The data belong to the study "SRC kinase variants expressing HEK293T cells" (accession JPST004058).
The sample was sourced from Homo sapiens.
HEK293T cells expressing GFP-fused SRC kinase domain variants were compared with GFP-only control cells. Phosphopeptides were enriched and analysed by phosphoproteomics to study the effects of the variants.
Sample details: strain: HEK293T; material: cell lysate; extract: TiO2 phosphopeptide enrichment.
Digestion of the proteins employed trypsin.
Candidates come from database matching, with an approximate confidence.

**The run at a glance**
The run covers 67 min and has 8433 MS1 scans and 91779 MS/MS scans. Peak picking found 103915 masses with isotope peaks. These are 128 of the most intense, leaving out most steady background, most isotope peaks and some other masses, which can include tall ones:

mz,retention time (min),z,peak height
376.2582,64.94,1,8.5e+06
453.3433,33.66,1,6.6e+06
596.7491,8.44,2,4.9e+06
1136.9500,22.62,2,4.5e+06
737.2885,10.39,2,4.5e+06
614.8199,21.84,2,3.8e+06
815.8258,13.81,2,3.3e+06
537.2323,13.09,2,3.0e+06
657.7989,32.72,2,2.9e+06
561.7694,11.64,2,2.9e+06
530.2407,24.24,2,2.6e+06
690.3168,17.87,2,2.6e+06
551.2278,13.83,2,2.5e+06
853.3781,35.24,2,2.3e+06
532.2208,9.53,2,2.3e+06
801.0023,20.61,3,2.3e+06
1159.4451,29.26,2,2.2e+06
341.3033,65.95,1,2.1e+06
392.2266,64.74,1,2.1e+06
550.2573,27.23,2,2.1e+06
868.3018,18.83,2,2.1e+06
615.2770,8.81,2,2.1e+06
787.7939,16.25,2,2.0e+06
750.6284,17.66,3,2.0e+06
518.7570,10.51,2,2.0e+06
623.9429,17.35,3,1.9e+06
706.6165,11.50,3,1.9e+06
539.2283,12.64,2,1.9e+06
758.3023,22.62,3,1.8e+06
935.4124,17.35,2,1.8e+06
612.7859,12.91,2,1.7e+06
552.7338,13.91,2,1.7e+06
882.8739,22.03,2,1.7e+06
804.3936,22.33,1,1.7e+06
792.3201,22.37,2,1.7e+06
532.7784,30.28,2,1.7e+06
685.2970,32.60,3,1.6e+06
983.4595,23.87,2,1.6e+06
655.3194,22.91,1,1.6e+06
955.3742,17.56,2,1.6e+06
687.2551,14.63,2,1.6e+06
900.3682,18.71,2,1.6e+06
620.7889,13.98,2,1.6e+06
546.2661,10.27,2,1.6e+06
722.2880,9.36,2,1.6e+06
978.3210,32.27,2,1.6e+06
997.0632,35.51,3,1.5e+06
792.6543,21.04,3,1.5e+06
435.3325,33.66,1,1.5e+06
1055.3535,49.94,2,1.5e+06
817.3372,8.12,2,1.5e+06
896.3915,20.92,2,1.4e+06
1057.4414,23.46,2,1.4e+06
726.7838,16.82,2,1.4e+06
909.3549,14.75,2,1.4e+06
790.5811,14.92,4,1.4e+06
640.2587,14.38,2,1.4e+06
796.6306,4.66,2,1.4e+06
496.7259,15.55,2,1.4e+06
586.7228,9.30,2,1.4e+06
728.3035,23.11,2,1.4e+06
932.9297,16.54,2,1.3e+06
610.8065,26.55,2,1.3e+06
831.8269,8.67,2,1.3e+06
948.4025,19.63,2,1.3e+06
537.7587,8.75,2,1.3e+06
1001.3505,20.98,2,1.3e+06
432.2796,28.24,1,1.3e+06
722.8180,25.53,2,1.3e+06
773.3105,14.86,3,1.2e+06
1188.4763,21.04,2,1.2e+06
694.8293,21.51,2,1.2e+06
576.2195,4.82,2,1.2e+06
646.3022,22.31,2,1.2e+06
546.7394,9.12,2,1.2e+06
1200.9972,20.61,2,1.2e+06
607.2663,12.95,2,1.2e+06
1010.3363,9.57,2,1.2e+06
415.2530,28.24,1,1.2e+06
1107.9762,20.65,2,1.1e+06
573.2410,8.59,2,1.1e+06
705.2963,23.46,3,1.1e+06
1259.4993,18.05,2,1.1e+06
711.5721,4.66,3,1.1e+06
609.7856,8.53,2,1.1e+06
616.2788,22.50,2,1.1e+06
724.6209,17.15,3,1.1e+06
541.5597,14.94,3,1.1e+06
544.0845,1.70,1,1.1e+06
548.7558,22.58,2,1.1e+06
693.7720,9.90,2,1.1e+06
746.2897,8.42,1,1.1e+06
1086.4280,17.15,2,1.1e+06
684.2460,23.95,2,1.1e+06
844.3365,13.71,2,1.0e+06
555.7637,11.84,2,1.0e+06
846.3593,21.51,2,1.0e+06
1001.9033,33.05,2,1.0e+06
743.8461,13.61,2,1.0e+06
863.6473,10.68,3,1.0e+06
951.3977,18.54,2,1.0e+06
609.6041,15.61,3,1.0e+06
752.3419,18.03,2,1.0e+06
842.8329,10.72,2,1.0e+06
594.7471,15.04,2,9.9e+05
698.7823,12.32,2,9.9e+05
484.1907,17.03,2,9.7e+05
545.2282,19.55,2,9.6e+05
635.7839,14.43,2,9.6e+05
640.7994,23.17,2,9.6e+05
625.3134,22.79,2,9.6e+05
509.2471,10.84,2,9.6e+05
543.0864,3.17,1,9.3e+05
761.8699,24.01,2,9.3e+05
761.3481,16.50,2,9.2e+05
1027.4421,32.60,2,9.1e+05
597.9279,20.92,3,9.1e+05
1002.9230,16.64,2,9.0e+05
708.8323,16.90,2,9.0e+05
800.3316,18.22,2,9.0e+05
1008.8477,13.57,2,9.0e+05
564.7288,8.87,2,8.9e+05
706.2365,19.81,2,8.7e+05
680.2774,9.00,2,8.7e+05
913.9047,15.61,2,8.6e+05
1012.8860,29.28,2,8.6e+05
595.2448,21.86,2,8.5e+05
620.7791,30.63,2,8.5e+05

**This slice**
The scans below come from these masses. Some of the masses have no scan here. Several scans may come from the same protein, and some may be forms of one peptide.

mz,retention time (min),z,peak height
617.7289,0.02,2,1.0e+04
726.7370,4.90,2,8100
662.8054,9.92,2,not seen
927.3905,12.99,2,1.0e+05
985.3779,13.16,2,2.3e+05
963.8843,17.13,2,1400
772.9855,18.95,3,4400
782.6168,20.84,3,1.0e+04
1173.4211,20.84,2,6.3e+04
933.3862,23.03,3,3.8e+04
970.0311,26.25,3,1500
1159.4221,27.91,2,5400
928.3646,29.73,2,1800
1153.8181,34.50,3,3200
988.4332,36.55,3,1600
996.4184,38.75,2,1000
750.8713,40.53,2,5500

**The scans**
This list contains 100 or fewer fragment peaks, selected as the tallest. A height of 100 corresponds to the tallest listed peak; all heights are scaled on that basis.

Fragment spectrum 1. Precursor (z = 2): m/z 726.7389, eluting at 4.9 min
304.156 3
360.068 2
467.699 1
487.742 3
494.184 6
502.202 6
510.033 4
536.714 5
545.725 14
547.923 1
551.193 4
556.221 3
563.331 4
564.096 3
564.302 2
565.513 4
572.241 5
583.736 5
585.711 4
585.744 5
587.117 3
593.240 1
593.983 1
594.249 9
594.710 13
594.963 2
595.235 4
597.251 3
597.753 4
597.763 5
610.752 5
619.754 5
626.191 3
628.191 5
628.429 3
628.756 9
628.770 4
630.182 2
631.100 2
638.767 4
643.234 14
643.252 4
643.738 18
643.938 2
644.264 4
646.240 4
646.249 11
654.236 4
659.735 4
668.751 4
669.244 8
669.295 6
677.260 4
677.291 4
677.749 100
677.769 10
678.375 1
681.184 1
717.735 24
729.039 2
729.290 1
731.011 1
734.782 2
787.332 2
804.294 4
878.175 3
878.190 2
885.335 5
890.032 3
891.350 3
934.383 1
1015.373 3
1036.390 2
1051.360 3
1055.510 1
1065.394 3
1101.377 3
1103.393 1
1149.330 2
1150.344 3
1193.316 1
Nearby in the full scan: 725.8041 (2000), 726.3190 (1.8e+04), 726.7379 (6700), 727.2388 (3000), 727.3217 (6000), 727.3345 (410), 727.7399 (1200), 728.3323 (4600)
Call: S[+79.9663]PSS[+79.9663]EDDRDER
Assignment confidence: 99%
From: Katanin p80 WD40 repeat-containing subunit B1 (KATNB1, Q9BVA0)
Ion assignments: y2 304.156, y7²⁺ 467.699, y8-H3PO4²⁺ 502.202, y9-H3PO4²⁺ 545.725, y8²⁺ 551.193, y9-H2O²⁺ 585.711, y10-H3PO4²⁺ 594.249, y9²⁺ 594.710, y10²⁺ 643.234, y10²⁺ 13C 643.738, precursor-H3PO4²⁺ 677.749, precursor-H2O²⁺ 717.735, y6-H2O 787.332, b7 878.190, y7 934.383, y8 1101.377, b9 1149.330

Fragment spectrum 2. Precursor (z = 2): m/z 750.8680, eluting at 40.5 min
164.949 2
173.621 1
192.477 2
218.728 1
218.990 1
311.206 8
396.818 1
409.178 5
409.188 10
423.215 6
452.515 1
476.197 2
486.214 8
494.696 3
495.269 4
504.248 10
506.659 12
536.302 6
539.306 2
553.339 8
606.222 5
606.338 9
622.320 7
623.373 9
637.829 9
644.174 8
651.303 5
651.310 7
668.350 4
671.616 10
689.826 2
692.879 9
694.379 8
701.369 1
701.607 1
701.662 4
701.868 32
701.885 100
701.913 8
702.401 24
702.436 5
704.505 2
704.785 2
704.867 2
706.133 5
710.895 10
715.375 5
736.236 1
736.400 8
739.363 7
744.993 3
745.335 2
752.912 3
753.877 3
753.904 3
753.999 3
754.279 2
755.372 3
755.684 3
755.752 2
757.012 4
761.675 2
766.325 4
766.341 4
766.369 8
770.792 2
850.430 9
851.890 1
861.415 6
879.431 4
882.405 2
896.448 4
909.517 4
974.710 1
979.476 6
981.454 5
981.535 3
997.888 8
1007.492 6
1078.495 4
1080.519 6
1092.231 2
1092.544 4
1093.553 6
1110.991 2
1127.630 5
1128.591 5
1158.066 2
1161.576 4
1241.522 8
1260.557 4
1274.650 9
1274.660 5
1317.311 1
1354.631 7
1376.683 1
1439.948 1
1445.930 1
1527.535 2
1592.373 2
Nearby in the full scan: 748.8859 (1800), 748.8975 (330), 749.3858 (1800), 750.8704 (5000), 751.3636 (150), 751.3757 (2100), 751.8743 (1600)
Call: KIS[+79.9663]LEDIQAFEK
Assignment confidence: 99%
From: DnaJ homolog subfamily C member 9 (DNAJC9, Q8WXX5)
Ion assignments: b3-H3PO4 311.206, b3 409.188, b8²⁺ 504.248, b5-H3PO4 553.339, y5 622.320, y11-H3PO4²⁺ 637.829, b5 651.310, b6-H3PO4 668.350, precursor-H3PO4²⁺ 701.885, b6 766.341, y7 850.430, b7-H2O 861.415, b7 879.431, b8-H3PO4 909.517, y8 979.476, b8 1007.492, y9 1092.544, y9 13C 1093.553, b10-H3PO4 1127.630, y10-H3PO4 1161.576, y10-H2O 1241.522, y11-H3PO4 1274.660, b11 1354.631

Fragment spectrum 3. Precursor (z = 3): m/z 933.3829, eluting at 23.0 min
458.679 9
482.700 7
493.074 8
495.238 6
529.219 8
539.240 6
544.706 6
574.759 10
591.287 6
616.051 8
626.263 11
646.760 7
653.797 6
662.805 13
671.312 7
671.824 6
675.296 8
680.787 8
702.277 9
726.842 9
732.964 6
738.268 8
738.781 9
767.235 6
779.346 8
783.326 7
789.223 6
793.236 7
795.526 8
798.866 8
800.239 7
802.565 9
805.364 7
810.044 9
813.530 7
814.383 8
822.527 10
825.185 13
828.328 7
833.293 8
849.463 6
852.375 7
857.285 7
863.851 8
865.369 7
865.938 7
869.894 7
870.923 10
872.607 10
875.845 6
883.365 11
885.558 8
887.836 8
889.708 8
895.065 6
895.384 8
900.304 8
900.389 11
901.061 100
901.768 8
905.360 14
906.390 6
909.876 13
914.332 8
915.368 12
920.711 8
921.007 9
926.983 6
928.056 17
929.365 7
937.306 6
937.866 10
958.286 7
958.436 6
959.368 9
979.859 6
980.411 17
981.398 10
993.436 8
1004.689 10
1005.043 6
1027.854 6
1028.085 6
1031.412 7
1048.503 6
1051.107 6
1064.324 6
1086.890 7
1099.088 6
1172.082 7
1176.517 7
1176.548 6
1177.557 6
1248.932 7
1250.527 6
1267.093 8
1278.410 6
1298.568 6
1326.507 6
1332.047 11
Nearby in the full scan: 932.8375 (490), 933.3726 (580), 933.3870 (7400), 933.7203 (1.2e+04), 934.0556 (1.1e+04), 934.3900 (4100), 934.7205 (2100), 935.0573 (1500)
Call: HQEVQDQDPVFQGSDSSGY[+79.9663]QSDHK
Assignment confidence: 85%
From: DNA-directed RNA polymerase I subunit RPA43 (POLR1F, Q3B726)
Ion assignments: b9²⁺ 539.240, y9²⁺ 544.706, b11-NH3²⁺ 653.797, y13²⁺ 738.268, b7 865.369, y16²⁺ 909.876, y7 914.332, b8 980.411, y18²⁺ 1031.412, b10 1176.517, b23²⁺ 1326.507

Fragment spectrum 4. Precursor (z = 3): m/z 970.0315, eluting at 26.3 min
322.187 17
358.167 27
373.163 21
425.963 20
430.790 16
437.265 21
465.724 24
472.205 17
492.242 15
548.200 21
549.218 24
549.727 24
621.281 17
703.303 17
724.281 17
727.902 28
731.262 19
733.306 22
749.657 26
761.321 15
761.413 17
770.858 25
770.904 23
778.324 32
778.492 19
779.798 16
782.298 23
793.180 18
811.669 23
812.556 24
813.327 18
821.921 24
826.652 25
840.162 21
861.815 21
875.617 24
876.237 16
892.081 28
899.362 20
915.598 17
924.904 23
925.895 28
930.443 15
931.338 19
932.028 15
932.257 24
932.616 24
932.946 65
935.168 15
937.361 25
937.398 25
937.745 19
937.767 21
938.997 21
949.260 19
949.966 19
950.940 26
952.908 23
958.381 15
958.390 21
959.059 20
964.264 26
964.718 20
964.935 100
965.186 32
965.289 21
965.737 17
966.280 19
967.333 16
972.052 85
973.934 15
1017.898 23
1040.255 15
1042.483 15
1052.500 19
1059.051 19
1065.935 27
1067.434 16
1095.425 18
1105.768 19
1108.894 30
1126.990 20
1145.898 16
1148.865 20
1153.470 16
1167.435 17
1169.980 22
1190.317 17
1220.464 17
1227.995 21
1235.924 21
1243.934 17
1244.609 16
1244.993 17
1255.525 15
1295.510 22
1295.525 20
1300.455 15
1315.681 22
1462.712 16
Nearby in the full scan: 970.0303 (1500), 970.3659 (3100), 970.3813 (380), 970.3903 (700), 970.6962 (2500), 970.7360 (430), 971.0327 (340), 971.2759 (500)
Call: C[+57.0215]TLPEHES[+79.9663]PSQDIS[+79.9663]DAC[+57.0215]EAESTER
Assignment confidence: 30%
Not ruled out: C[+57.0215]T[+79.9663]LPEHES[+79.9663]PSQDISDAC[+57.0215]EAESTER, 15%; C[+57.0215]TLPEHES[+79.9663]PS[+79.9663]QDISDAC[+57.0215]EAESTER, 5%
The site of the modification is ambiguous.
From: Leucine-rich repeat flightless-interacting protein 1 (LRRFIP1, Q32MZ4), if the peptide is right
Ion assignments (best match): y4 492.242, y5 621.281, y12²⁺ 724.281, b12²⁺ 731.262, precursor-H3PO4³⁺ 937.361, b19-H3PO4²⁺ 1095.425, b18²⁺ 1108.894, y19-NH3²⁺ 1145.898, y10 1167.435, b21-NH3²⁺ 1243.934

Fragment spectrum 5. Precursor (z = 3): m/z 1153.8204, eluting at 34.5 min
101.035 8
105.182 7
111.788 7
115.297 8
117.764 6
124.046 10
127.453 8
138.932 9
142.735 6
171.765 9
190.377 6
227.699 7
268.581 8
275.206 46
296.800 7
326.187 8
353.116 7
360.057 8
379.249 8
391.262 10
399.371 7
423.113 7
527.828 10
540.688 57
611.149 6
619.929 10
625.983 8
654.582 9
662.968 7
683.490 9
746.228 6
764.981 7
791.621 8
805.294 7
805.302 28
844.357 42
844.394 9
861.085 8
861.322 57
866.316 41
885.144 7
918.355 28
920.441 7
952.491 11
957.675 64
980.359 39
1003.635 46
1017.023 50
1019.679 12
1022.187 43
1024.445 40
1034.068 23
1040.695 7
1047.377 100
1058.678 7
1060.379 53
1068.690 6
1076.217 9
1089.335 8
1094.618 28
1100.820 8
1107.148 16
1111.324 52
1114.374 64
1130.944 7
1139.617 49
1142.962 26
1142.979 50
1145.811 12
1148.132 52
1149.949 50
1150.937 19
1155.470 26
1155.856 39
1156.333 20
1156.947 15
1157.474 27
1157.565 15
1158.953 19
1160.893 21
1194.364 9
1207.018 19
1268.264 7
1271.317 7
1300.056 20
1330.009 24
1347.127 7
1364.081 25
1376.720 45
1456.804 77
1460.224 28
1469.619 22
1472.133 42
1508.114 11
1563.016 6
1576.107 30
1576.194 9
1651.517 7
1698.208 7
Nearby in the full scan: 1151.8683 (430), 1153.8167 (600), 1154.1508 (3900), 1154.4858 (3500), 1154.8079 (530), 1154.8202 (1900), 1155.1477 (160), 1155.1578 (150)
Call: DGDTQTDAGGEPDSLGQQPTDTPY[+79.9663]EWDLDKK
Assignment confidence: 55%
From: 17S U2 SnRNP complex component HTATSF1 (HTATSF1, O43719), if the peptide is right
Ion assignments: y2 275.206, y13²⁺ 844.357, b9 861.322, b10 918.355, b11 1047.377, precursor-NH3³⁺ 1148.132, y20²⁺ 1207.018, y22²⁺ 1300.056, y24²⁺ 1364.081, y26²⁺ 1472.133

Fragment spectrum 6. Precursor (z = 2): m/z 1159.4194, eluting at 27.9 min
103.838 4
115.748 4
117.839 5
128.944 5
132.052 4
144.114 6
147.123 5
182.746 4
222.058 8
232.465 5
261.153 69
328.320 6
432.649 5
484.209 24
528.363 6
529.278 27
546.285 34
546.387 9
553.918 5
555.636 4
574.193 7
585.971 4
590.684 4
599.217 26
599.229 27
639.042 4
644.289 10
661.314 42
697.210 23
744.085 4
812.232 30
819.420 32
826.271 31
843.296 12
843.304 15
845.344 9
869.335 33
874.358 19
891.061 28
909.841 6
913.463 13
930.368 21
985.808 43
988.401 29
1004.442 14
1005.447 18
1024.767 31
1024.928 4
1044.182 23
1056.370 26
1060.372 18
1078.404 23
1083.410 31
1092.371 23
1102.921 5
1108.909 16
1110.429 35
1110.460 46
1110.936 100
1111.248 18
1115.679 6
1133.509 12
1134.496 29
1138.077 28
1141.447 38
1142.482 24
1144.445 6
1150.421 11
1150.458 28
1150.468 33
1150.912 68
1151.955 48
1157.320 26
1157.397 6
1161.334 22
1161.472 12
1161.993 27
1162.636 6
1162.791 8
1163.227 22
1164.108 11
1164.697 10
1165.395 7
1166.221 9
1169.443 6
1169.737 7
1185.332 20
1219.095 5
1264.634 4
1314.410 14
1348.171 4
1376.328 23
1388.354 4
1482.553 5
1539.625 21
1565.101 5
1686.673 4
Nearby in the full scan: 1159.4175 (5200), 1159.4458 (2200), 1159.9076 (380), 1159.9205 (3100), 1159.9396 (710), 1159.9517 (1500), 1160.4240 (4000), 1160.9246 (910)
Call: DGS[+79.9663]LEDDEDEEDDLDEGVGGK
Assignment confidence: 90%
From: General transcription factor 3C polypeptide 1 (GTF3C1, Q12789)
Ion assignments: y3 261.153, b5-H3PO4 484.209, y6 546.285, b6-H3PO4 599.229, y7-NH3 644.289, y7 661.314, b6 697.210, b7 812.232, b8-H3PO4 843.304, y10 1004.442, precursor-H3PO4²⁺ 1110.429, y11 1133.509, precursor-H2O²⁺ 1150.421, precursor-NH3²⁺ 1150.912, b10 1185.332, b11 1314.410

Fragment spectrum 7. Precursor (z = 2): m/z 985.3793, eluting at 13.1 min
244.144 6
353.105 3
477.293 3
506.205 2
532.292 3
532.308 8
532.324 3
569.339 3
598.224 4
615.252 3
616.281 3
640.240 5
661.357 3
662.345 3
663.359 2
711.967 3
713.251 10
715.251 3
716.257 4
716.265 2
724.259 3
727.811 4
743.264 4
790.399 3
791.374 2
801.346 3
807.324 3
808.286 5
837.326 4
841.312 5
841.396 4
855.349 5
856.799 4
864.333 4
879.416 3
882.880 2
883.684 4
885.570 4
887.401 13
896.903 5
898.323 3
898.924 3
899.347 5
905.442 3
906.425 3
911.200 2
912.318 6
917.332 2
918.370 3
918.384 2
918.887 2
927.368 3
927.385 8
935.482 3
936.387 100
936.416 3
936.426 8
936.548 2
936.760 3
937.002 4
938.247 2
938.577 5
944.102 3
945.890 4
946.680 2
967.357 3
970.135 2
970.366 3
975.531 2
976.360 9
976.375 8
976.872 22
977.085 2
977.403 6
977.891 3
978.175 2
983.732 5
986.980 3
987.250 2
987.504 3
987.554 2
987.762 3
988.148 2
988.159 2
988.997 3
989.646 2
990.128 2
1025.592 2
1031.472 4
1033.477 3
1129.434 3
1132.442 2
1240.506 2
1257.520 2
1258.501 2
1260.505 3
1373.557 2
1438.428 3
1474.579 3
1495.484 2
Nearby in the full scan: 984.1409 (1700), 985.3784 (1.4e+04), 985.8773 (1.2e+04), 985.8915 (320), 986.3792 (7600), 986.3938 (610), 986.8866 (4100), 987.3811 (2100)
Call: KNS[+79.9663]STDQGS[+79.9663]DEEGSLQK
Assignment confidence: 45%
Not ruled out: KNSS[+79.9663]TDQGS[+79.9663]DEEGSLQK, 35%; KNSST[+79.9663]DQGS[+79.9663]DEEGSLQK, 15%
The site of the modification is ambiguous.
From: General transcription factor 3C polypeptide 1 (GTF3C1, Q12789)
Ion assignments (best match): y5 532.308, b5 598.224, y6 661.357, b6 713.251, y7 790.399, b7 841.312, y8-H2O 887.401, b8 898.323, b16²⁺ 912.318, precursor-H3PO4²⁺ 936.387, b9-H3PO4 967.357, precursor-H2O²⁺ 976.375, precursor-NH3²⁺ 976.872, y10-H3PO4 1031.472, y10 1129.434, y11 1257.520, b12 1438.428, b13 1495.484

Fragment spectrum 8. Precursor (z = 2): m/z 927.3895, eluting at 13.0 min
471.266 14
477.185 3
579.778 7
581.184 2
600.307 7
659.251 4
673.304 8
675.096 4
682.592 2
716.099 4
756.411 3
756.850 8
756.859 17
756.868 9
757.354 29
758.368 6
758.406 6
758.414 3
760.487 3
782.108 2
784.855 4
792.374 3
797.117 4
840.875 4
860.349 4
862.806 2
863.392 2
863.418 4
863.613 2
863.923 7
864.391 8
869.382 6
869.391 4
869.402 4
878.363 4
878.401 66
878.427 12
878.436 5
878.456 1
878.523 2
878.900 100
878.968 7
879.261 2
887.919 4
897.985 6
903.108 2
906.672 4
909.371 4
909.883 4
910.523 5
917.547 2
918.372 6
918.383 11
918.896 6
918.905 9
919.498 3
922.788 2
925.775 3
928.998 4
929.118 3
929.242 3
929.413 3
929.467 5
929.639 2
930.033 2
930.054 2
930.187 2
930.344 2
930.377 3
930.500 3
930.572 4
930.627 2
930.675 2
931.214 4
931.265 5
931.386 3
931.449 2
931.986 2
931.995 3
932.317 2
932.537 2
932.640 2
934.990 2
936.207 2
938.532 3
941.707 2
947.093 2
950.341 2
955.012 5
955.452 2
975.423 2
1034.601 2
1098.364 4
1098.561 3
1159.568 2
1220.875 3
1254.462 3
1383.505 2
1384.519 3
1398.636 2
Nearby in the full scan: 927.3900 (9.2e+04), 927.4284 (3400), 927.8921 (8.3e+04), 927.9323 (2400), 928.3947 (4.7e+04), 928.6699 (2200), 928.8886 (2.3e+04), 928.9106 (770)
Call: SSS[+79.9663]PAGETEGDREPQAR
Assignment confidence: 25%
Not ruled out: S[+79.9663]SSPAGETEGDREPQAR, 25%; SS[+79.9663]SPAGETEGDREPQAR, 5%
The site of the modification is ambiguous.
From: Death-inducer obliterator 1 (DIDO1, Q9BTC0), if the peptide is right
Ion assignments (best match): y4 471.266, y10²⁺ 579.778, y5 600.307, y6 756.411, y14²⁺ 756.859, precursor-H3PO4²⁺ 878.401, precursor-H2O²⁺ 918.383, b11 1098.364, b12 1254.462, b13 1383.505, b13 13C 1384.519, y13-NH3 1398.636

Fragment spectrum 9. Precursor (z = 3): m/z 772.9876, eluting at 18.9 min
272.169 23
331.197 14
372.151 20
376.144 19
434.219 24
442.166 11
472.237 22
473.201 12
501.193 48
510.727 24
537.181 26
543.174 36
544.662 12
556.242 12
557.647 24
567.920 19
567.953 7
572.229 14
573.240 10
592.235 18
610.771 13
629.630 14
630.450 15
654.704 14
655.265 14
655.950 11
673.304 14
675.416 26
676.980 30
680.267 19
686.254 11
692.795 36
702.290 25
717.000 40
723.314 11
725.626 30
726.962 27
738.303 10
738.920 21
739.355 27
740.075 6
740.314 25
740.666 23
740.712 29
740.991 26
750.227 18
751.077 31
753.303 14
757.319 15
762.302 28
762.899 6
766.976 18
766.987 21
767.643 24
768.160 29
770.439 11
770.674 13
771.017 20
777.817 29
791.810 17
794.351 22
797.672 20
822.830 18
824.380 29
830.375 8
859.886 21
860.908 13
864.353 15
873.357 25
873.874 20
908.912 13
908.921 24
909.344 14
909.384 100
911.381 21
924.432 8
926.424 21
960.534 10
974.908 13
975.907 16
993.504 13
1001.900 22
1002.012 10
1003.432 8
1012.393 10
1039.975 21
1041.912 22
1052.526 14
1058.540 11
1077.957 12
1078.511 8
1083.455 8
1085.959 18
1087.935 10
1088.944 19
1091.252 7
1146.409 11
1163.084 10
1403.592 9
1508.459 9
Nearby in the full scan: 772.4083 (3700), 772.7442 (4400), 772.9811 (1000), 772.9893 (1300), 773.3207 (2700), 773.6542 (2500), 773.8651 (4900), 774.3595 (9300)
Call: AAGDGEATTPEERES[+79.9663]PTVS[+79.9663]PR
Assignment confidence: 60%
Not ruled out: AAGDGEATTPEERESPT[+79.9663]VS[+79.9663]PR, 15%; AAGDGEATTPEERES[+79.9663]PT[+79.9663]VSPR, 10%
The site of the modification is ambiguous.
From: Alpha-protein kinase 3 (ALPK3, Q96L96)
Ion assignments (best match): y2 272.169, b5 372.151, a6 473.201, b6 501.193, b7 572.229, b8-H2O 655.265, y12-H3PO4²⁺ 723.314, y19³⁺ 725.626, precursor-H3PO4³⁺ 740.314, precursor-H2O³⁺ 766.976, y13²⁺ 822.830, y14-H3PO4²⁺ 824.380, y15-H3PO4²⁺ 859.886, y14-H2O²⁺ 864.353, y14²⁺ 873.357, y17²⁺ 1001.900, y19²⁺ 1087.935

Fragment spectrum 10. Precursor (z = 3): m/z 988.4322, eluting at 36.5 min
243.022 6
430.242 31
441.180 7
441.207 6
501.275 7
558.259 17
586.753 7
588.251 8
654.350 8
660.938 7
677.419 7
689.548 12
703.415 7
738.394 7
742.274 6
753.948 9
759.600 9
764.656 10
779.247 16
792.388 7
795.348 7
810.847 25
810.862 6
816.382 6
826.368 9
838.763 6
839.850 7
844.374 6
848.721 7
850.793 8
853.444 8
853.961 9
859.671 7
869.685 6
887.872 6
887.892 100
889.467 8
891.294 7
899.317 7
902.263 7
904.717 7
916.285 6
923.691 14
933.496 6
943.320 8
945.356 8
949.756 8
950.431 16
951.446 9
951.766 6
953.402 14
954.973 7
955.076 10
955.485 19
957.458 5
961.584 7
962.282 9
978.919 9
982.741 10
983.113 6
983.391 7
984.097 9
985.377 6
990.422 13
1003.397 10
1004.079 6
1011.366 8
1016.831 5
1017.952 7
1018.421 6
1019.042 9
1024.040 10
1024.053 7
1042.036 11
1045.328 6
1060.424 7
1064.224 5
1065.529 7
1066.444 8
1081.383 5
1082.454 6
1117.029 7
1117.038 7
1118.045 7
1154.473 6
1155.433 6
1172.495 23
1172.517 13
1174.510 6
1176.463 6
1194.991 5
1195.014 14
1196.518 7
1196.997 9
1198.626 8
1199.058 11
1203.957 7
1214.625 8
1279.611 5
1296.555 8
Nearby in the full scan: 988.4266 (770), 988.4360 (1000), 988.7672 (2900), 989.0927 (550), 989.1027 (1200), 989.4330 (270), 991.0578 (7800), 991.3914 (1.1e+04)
Call: MPETVPQEEM[+15.9949]PGPPLNSES[+79.9663]GEEAPTGR isolated at M+1
Assignment confidence: 35%
From: DNA-directed RNA polymerase I subunit RPA34 (POLR1G, O15446), if the peptide is right
Ion assignments: y4 430.242, b4-H2O 441.180, y5 501.275, b5 558.259, y15²⁺ 810.847, y8 816.382, y17²⁺ 887.892, y9 983.391, y21²⁺ 1154.473

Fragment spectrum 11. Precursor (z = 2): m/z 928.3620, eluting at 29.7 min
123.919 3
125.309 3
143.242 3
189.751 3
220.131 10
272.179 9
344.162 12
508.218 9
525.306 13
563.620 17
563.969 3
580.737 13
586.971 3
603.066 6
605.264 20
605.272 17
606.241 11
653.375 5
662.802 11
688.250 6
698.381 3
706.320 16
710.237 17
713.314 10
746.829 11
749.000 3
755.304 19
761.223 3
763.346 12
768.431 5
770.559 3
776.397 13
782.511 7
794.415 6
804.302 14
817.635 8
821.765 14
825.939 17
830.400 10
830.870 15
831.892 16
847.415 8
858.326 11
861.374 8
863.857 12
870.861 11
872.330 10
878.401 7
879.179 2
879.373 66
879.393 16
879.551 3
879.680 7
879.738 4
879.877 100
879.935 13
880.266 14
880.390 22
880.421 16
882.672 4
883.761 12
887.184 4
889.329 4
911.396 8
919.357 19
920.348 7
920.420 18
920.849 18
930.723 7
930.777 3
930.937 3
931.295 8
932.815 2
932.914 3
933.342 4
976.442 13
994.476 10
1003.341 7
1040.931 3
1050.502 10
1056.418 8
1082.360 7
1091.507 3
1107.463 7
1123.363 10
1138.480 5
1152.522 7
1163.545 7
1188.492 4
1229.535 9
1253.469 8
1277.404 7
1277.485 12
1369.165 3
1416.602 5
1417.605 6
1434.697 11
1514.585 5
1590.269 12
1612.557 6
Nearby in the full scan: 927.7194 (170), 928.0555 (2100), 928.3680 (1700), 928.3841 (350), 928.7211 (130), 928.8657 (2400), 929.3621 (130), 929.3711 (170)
Call: TFSFS[+79.9663]DDENKPPS[+79.9663]PK
Assignment confidence: 75%
Not ruled out: TFS[+79.9663]FSDDENKPPS[+79.9663]PK, 15%; T[+79.9663]FSFSDDENKPPS[+79.9663]PK, 10%
The site of the modification is ambiguous.
From: Scm-like with four MBT domains protein 1 (SFMBT1, Q9UHJ3)
Ion assignments (best match): y4 508.218, y5 605.272, y13-H3PO4²⁺ 755.304, y13²⁺ 804.302, y7 847.415, precursor-H3PO4²⁺ 879.373, b7 880.266, precursor-H2O²⁺ 919.357, y8 976.442, b9 1123.363, y10-H2O 1188.492, b13-H3PO4 1514.585, b13 1612.557

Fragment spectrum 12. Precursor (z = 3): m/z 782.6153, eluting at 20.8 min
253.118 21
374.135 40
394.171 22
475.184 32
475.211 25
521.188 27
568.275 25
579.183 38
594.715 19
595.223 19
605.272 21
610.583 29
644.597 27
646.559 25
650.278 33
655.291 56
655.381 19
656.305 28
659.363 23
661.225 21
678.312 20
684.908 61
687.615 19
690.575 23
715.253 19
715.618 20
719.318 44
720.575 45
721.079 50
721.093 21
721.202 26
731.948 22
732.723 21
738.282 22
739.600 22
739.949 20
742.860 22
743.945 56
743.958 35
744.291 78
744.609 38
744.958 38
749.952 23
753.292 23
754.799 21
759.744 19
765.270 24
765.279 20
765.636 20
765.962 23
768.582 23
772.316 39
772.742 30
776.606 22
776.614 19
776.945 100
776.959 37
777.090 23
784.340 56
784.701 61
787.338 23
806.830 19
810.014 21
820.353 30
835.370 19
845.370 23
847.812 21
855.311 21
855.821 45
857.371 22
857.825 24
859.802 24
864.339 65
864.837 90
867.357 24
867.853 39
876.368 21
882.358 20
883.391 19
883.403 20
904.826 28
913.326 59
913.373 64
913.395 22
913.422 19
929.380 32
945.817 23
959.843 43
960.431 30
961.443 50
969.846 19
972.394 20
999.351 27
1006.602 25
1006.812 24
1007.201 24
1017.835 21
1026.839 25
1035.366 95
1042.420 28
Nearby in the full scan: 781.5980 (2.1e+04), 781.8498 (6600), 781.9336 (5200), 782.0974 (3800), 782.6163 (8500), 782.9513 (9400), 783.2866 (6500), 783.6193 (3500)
Call: EFDEDS[+79.9663]DEKEEEEDTYEK
Assignment confidence: 99%
From: 17S U2 SnRNP complex component HTATSF1 (HTATSF1, O43719)
Ion assignments: b3-H2O 374.135, b4 521.188, b9-H2O²⁺ 579.183, y10²⁺ 650.278, y5 655.291, y16³⁺ 690.575, y17³⁺ 739.600, precursor-H3PO4³⁺ 749.952, y12²⁺ 772.316, b12-H2O²⁺ 772.742, precursor-H2O³⁺ 776.614, precursor-NH3³⁺ 776.945, y6 784.340, y13-H3PO4²⁺ 806.830, y13²⁺ 855.821, y14-H3PO4²⁺ 864.339, y14-H3PO4²⁺ 13C 864.837, y14-NH3²⁺ 904.826, y14²⁺ 913.326, y7 913.373, b15-NH3²⁺ 945.817, b16-H2O²⁺ 1026.839, y16²⁺ 1035.366, y8 1042.420

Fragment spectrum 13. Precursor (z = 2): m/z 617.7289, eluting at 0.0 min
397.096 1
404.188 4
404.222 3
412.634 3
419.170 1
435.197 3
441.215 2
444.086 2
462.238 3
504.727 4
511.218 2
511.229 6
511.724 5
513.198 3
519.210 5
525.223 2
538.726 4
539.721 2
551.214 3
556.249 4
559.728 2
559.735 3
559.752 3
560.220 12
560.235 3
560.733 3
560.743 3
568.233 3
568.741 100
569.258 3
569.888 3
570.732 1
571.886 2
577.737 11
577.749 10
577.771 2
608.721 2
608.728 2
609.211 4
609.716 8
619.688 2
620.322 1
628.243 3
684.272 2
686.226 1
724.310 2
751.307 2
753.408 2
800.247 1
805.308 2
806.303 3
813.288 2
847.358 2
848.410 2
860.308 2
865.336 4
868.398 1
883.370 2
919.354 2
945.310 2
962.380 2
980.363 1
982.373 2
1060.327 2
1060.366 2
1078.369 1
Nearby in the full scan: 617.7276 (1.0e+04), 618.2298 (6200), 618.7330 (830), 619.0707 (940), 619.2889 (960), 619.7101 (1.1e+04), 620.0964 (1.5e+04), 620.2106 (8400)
Call: DRYNS[+79.9663]DNDR
Assignment confidence: 98%
From: RNA-binding protein 15 (RBM15, Q96T37)
Ion assignments: y3 404.188, b3 435.197, y8-H3PO4²⁺ 511.229, y4 519.210, y8-H2O²⁺ 551.214, y8²⁺ 560.220, precursor-H3PO4²⁺ 568.741, precursor-H2O²⁺ 608.721, precursor-NH3²⁺ 609.211, y5 686.226, y6 800.247, y7-H3PO4 865.336, b7 945.310, b8 1060.327

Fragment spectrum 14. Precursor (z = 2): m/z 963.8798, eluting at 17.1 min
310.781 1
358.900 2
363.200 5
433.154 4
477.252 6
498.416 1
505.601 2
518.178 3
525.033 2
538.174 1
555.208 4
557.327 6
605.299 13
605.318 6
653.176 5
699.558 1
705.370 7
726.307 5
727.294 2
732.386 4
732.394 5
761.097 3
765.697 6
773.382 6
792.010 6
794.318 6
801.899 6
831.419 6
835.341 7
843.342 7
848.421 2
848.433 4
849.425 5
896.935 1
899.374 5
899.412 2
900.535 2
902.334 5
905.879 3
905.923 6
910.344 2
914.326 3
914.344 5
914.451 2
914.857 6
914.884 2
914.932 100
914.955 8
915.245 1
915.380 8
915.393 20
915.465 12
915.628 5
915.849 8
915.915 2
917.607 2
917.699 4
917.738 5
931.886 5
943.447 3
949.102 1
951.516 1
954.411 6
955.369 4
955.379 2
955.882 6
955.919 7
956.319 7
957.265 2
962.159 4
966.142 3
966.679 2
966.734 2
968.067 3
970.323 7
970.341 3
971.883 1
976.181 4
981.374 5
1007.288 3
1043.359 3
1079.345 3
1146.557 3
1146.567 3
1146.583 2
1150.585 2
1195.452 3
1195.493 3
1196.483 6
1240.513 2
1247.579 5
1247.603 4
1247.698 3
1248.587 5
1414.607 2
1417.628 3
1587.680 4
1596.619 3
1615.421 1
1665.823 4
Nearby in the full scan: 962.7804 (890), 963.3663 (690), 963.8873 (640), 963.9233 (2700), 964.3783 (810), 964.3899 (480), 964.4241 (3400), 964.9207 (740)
Call: M[+15.9949]SDYS[+79.9663]PNSTGSVQNTSR
Assignment confidence: 85%
From: 3'-5' RNA nuclease TATDN2 (TATDN2, Q93075)
Ion assignments: y3 363.200, y5 605.299, y8 848.421, precursor-H3PO4²⁺ 914.884, precursor-CH4SO²⁺ 931.886, precursor-NH3²⁺ 955.369, b9-H3PO4 981.374, b9 1079.345, y12 1247.603, y13 1414.607

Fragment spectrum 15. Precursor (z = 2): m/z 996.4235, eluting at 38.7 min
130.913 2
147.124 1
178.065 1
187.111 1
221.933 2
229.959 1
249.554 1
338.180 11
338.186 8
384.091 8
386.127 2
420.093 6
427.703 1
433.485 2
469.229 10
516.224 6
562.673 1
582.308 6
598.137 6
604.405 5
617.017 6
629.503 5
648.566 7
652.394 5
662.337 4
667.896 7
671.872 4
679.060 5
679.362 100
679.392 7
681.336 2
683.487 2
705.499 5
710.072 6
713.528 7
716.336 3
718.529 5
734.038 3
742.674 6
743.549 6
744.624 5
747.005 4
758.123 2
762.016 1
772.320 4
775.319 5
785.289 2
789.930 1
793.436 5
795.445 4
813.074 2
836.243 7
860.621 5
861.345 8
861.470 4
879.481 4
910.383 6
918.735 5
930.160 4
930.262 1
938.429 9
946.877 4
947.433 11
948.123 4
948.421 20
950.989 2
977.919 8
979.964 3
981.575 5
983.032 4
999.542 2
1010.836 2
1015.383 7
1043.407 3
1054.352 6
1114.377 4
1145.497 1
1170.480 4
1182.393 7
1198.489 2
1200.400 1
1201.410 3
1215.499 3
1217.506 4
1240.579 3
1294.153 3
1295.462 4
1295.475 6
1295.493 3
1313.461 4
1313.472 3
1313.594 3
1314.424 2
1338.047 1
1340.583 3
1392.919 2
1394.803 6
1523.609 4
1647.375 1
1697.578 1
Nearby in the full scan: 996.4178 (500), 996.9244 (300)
Call: TAVEDAS[+79.9663]DDESIPIMYR
Assignment confidence: 95%
From: ZZ-type zinc finger-containing protein 3 (ZZZ3, Q8IYH5)
Ion assignments: y2 338.180, y3 469.229, b5 516.224, y4 582.308, y5-NH3 662.337, y5 679.362, y7-H2O 861.470, y7 879.481, y15²⁺ 910.383, precursor-H3PO4²⁺ 947.433, b10-H3PO4 1015.383, b11-H2O 1182.393, b11 1200.400, b12-H3PO4 1215.499, b12-H2O 1295.462, b12 1313.472, b14 1523.609

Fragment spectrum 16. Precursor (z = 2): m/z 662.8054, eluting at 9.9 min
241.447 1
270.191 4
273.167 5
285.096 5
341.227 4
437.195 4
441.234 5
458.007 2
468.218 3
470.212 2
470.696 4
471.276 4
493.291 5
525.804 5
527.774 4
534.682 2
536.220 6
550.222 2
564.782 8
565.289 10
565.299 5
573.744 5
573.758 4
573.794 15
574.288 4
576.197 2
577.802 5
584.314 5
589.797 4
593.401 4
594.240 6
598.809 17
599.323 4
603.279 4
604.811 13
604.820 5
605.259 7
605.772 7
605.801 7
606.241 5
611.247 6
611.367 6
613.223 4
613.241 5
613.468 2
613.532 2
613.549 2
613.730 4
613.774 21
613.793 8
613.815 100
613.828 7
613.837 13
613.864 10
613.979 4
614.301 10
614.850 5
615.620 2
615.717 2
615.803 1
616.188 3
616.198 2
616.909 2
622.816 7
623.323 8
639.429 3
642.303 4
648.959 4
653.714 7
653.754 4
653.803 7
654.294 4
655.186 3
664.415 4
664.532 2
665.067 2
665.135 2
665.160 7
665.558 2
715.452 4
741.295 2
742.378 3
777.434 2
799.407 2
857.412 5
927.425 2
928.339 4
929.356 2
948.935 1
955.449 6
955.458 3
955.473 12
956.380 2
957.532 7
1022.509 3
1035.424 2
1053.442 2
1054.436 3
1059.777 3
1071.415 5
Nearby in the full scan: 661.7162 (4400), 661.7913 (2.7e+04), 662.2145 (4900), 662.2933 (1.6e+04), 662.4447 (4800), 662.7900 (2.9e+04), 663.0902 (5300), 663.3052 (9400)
Call: IRAENGTGSS[+79.9663]PR
Assignment confidence: 70%
Not ruled out: IRAENGTGS[+79.9663]SPR, 25%
The site of the modification is ambiguous.
From: Exosome complex component RRP46 (EXOSC5, Q9NQT4)
Ion assignments (best match): b2 270.191, b3 341.227, b5 584.314, precursor-H3PO4²⁺ 613.815, b6-H2O 623.323, precursor-H2O²⁺ 653.803, precursor-NH3²⁺ 654.294, y7 741.295, b7 742.378, b8 799.407, b10-H3PO4 955.458, b10-H2O 1035.424, b10 1053.442

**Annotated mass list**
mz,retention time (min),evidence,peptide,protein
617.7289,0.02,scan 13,DRYNS[+79.9663]DNDR,RBM15
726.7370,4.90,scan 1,S[+79.9663]PSS[+79.9663]EDDRDER,KATNB1
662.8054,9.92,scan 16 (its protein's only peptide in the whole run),IRAENGTGSS[+79.9663]PR (site uncertain),EXOSC5 (rests on one peptide)
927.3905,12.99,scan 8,SSS[+79.9663]PAGETEGDREPQAR (only a guess),"DIDO1, if the peptide is right"
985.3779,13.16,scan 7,KNS[+79.9663]STDQGS[+79.9663]DEEGSLQK (site uncertain),GTF3C1
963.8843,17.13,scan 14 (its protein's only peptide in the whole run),M[+15.9949]SDYS[+79.9663]PNSTGSVQNTSR,TATDN2 (rests on one peptide)
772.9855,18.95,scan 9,AAGDGEATTPEERES[+79.9663]PTVS[+79.9663]PR (site uncertain),ALPK3
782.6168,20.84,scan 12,EFDEDS[+79.9663]DEKEEEEDTYEK,HTATSF1
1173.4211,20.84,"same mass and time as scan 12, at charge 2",EFDEDS[+79.9663]DEKEEEEDTYEK,HTATSF1
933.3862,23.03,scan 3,HQEVQDQDPVFQGSDSSGY[+79.9663]QSDHK,POLR1F
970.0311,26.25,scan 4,C[+57.0215]TLPEHES[+79.9663]PSQDIS[+79.9663]DAC[+57.0215]EAESTER (only a guess),"LRRFIP1, if the peptide is right"
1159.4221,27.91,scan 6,DGS[+79.9663]LEDDEDEEDDLDEGVGGK,GTF3C1
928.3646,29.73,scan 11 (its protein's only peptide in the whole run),TFSFS[+79.9663]DDENKPPS[+79.9663]PK (site uncertain),SFMBT1 (rests on one peptide)
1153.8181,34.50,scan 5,DGDTQTDAGGEPDSLGQQPTDTPY[+79.9663]EWDLDKK (uncertain),"HTATSF1, if the peptide is right"
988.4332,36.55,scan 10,MPETVPQEEM[+15.9949]PGPPLNSES[+79.9663]GEEAPTGR isolated at M+1 (only a guess),"POLR1G, if the peptide is right"
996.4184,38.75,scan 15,TAVEDAS[+79.9663]DDESIPIMYR,ZZZ3
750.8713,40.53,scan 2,KIS[+79.9663]LEDIQAFEK,DNAJC9

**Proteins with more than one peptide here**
- Scans 6 and 7: 2 peptides of General transcription factor 3C polypeptide 1 (GTF3C1, Q12789). These scans cover residues 1060-1076 and 1609-1629 of its 2109 residues.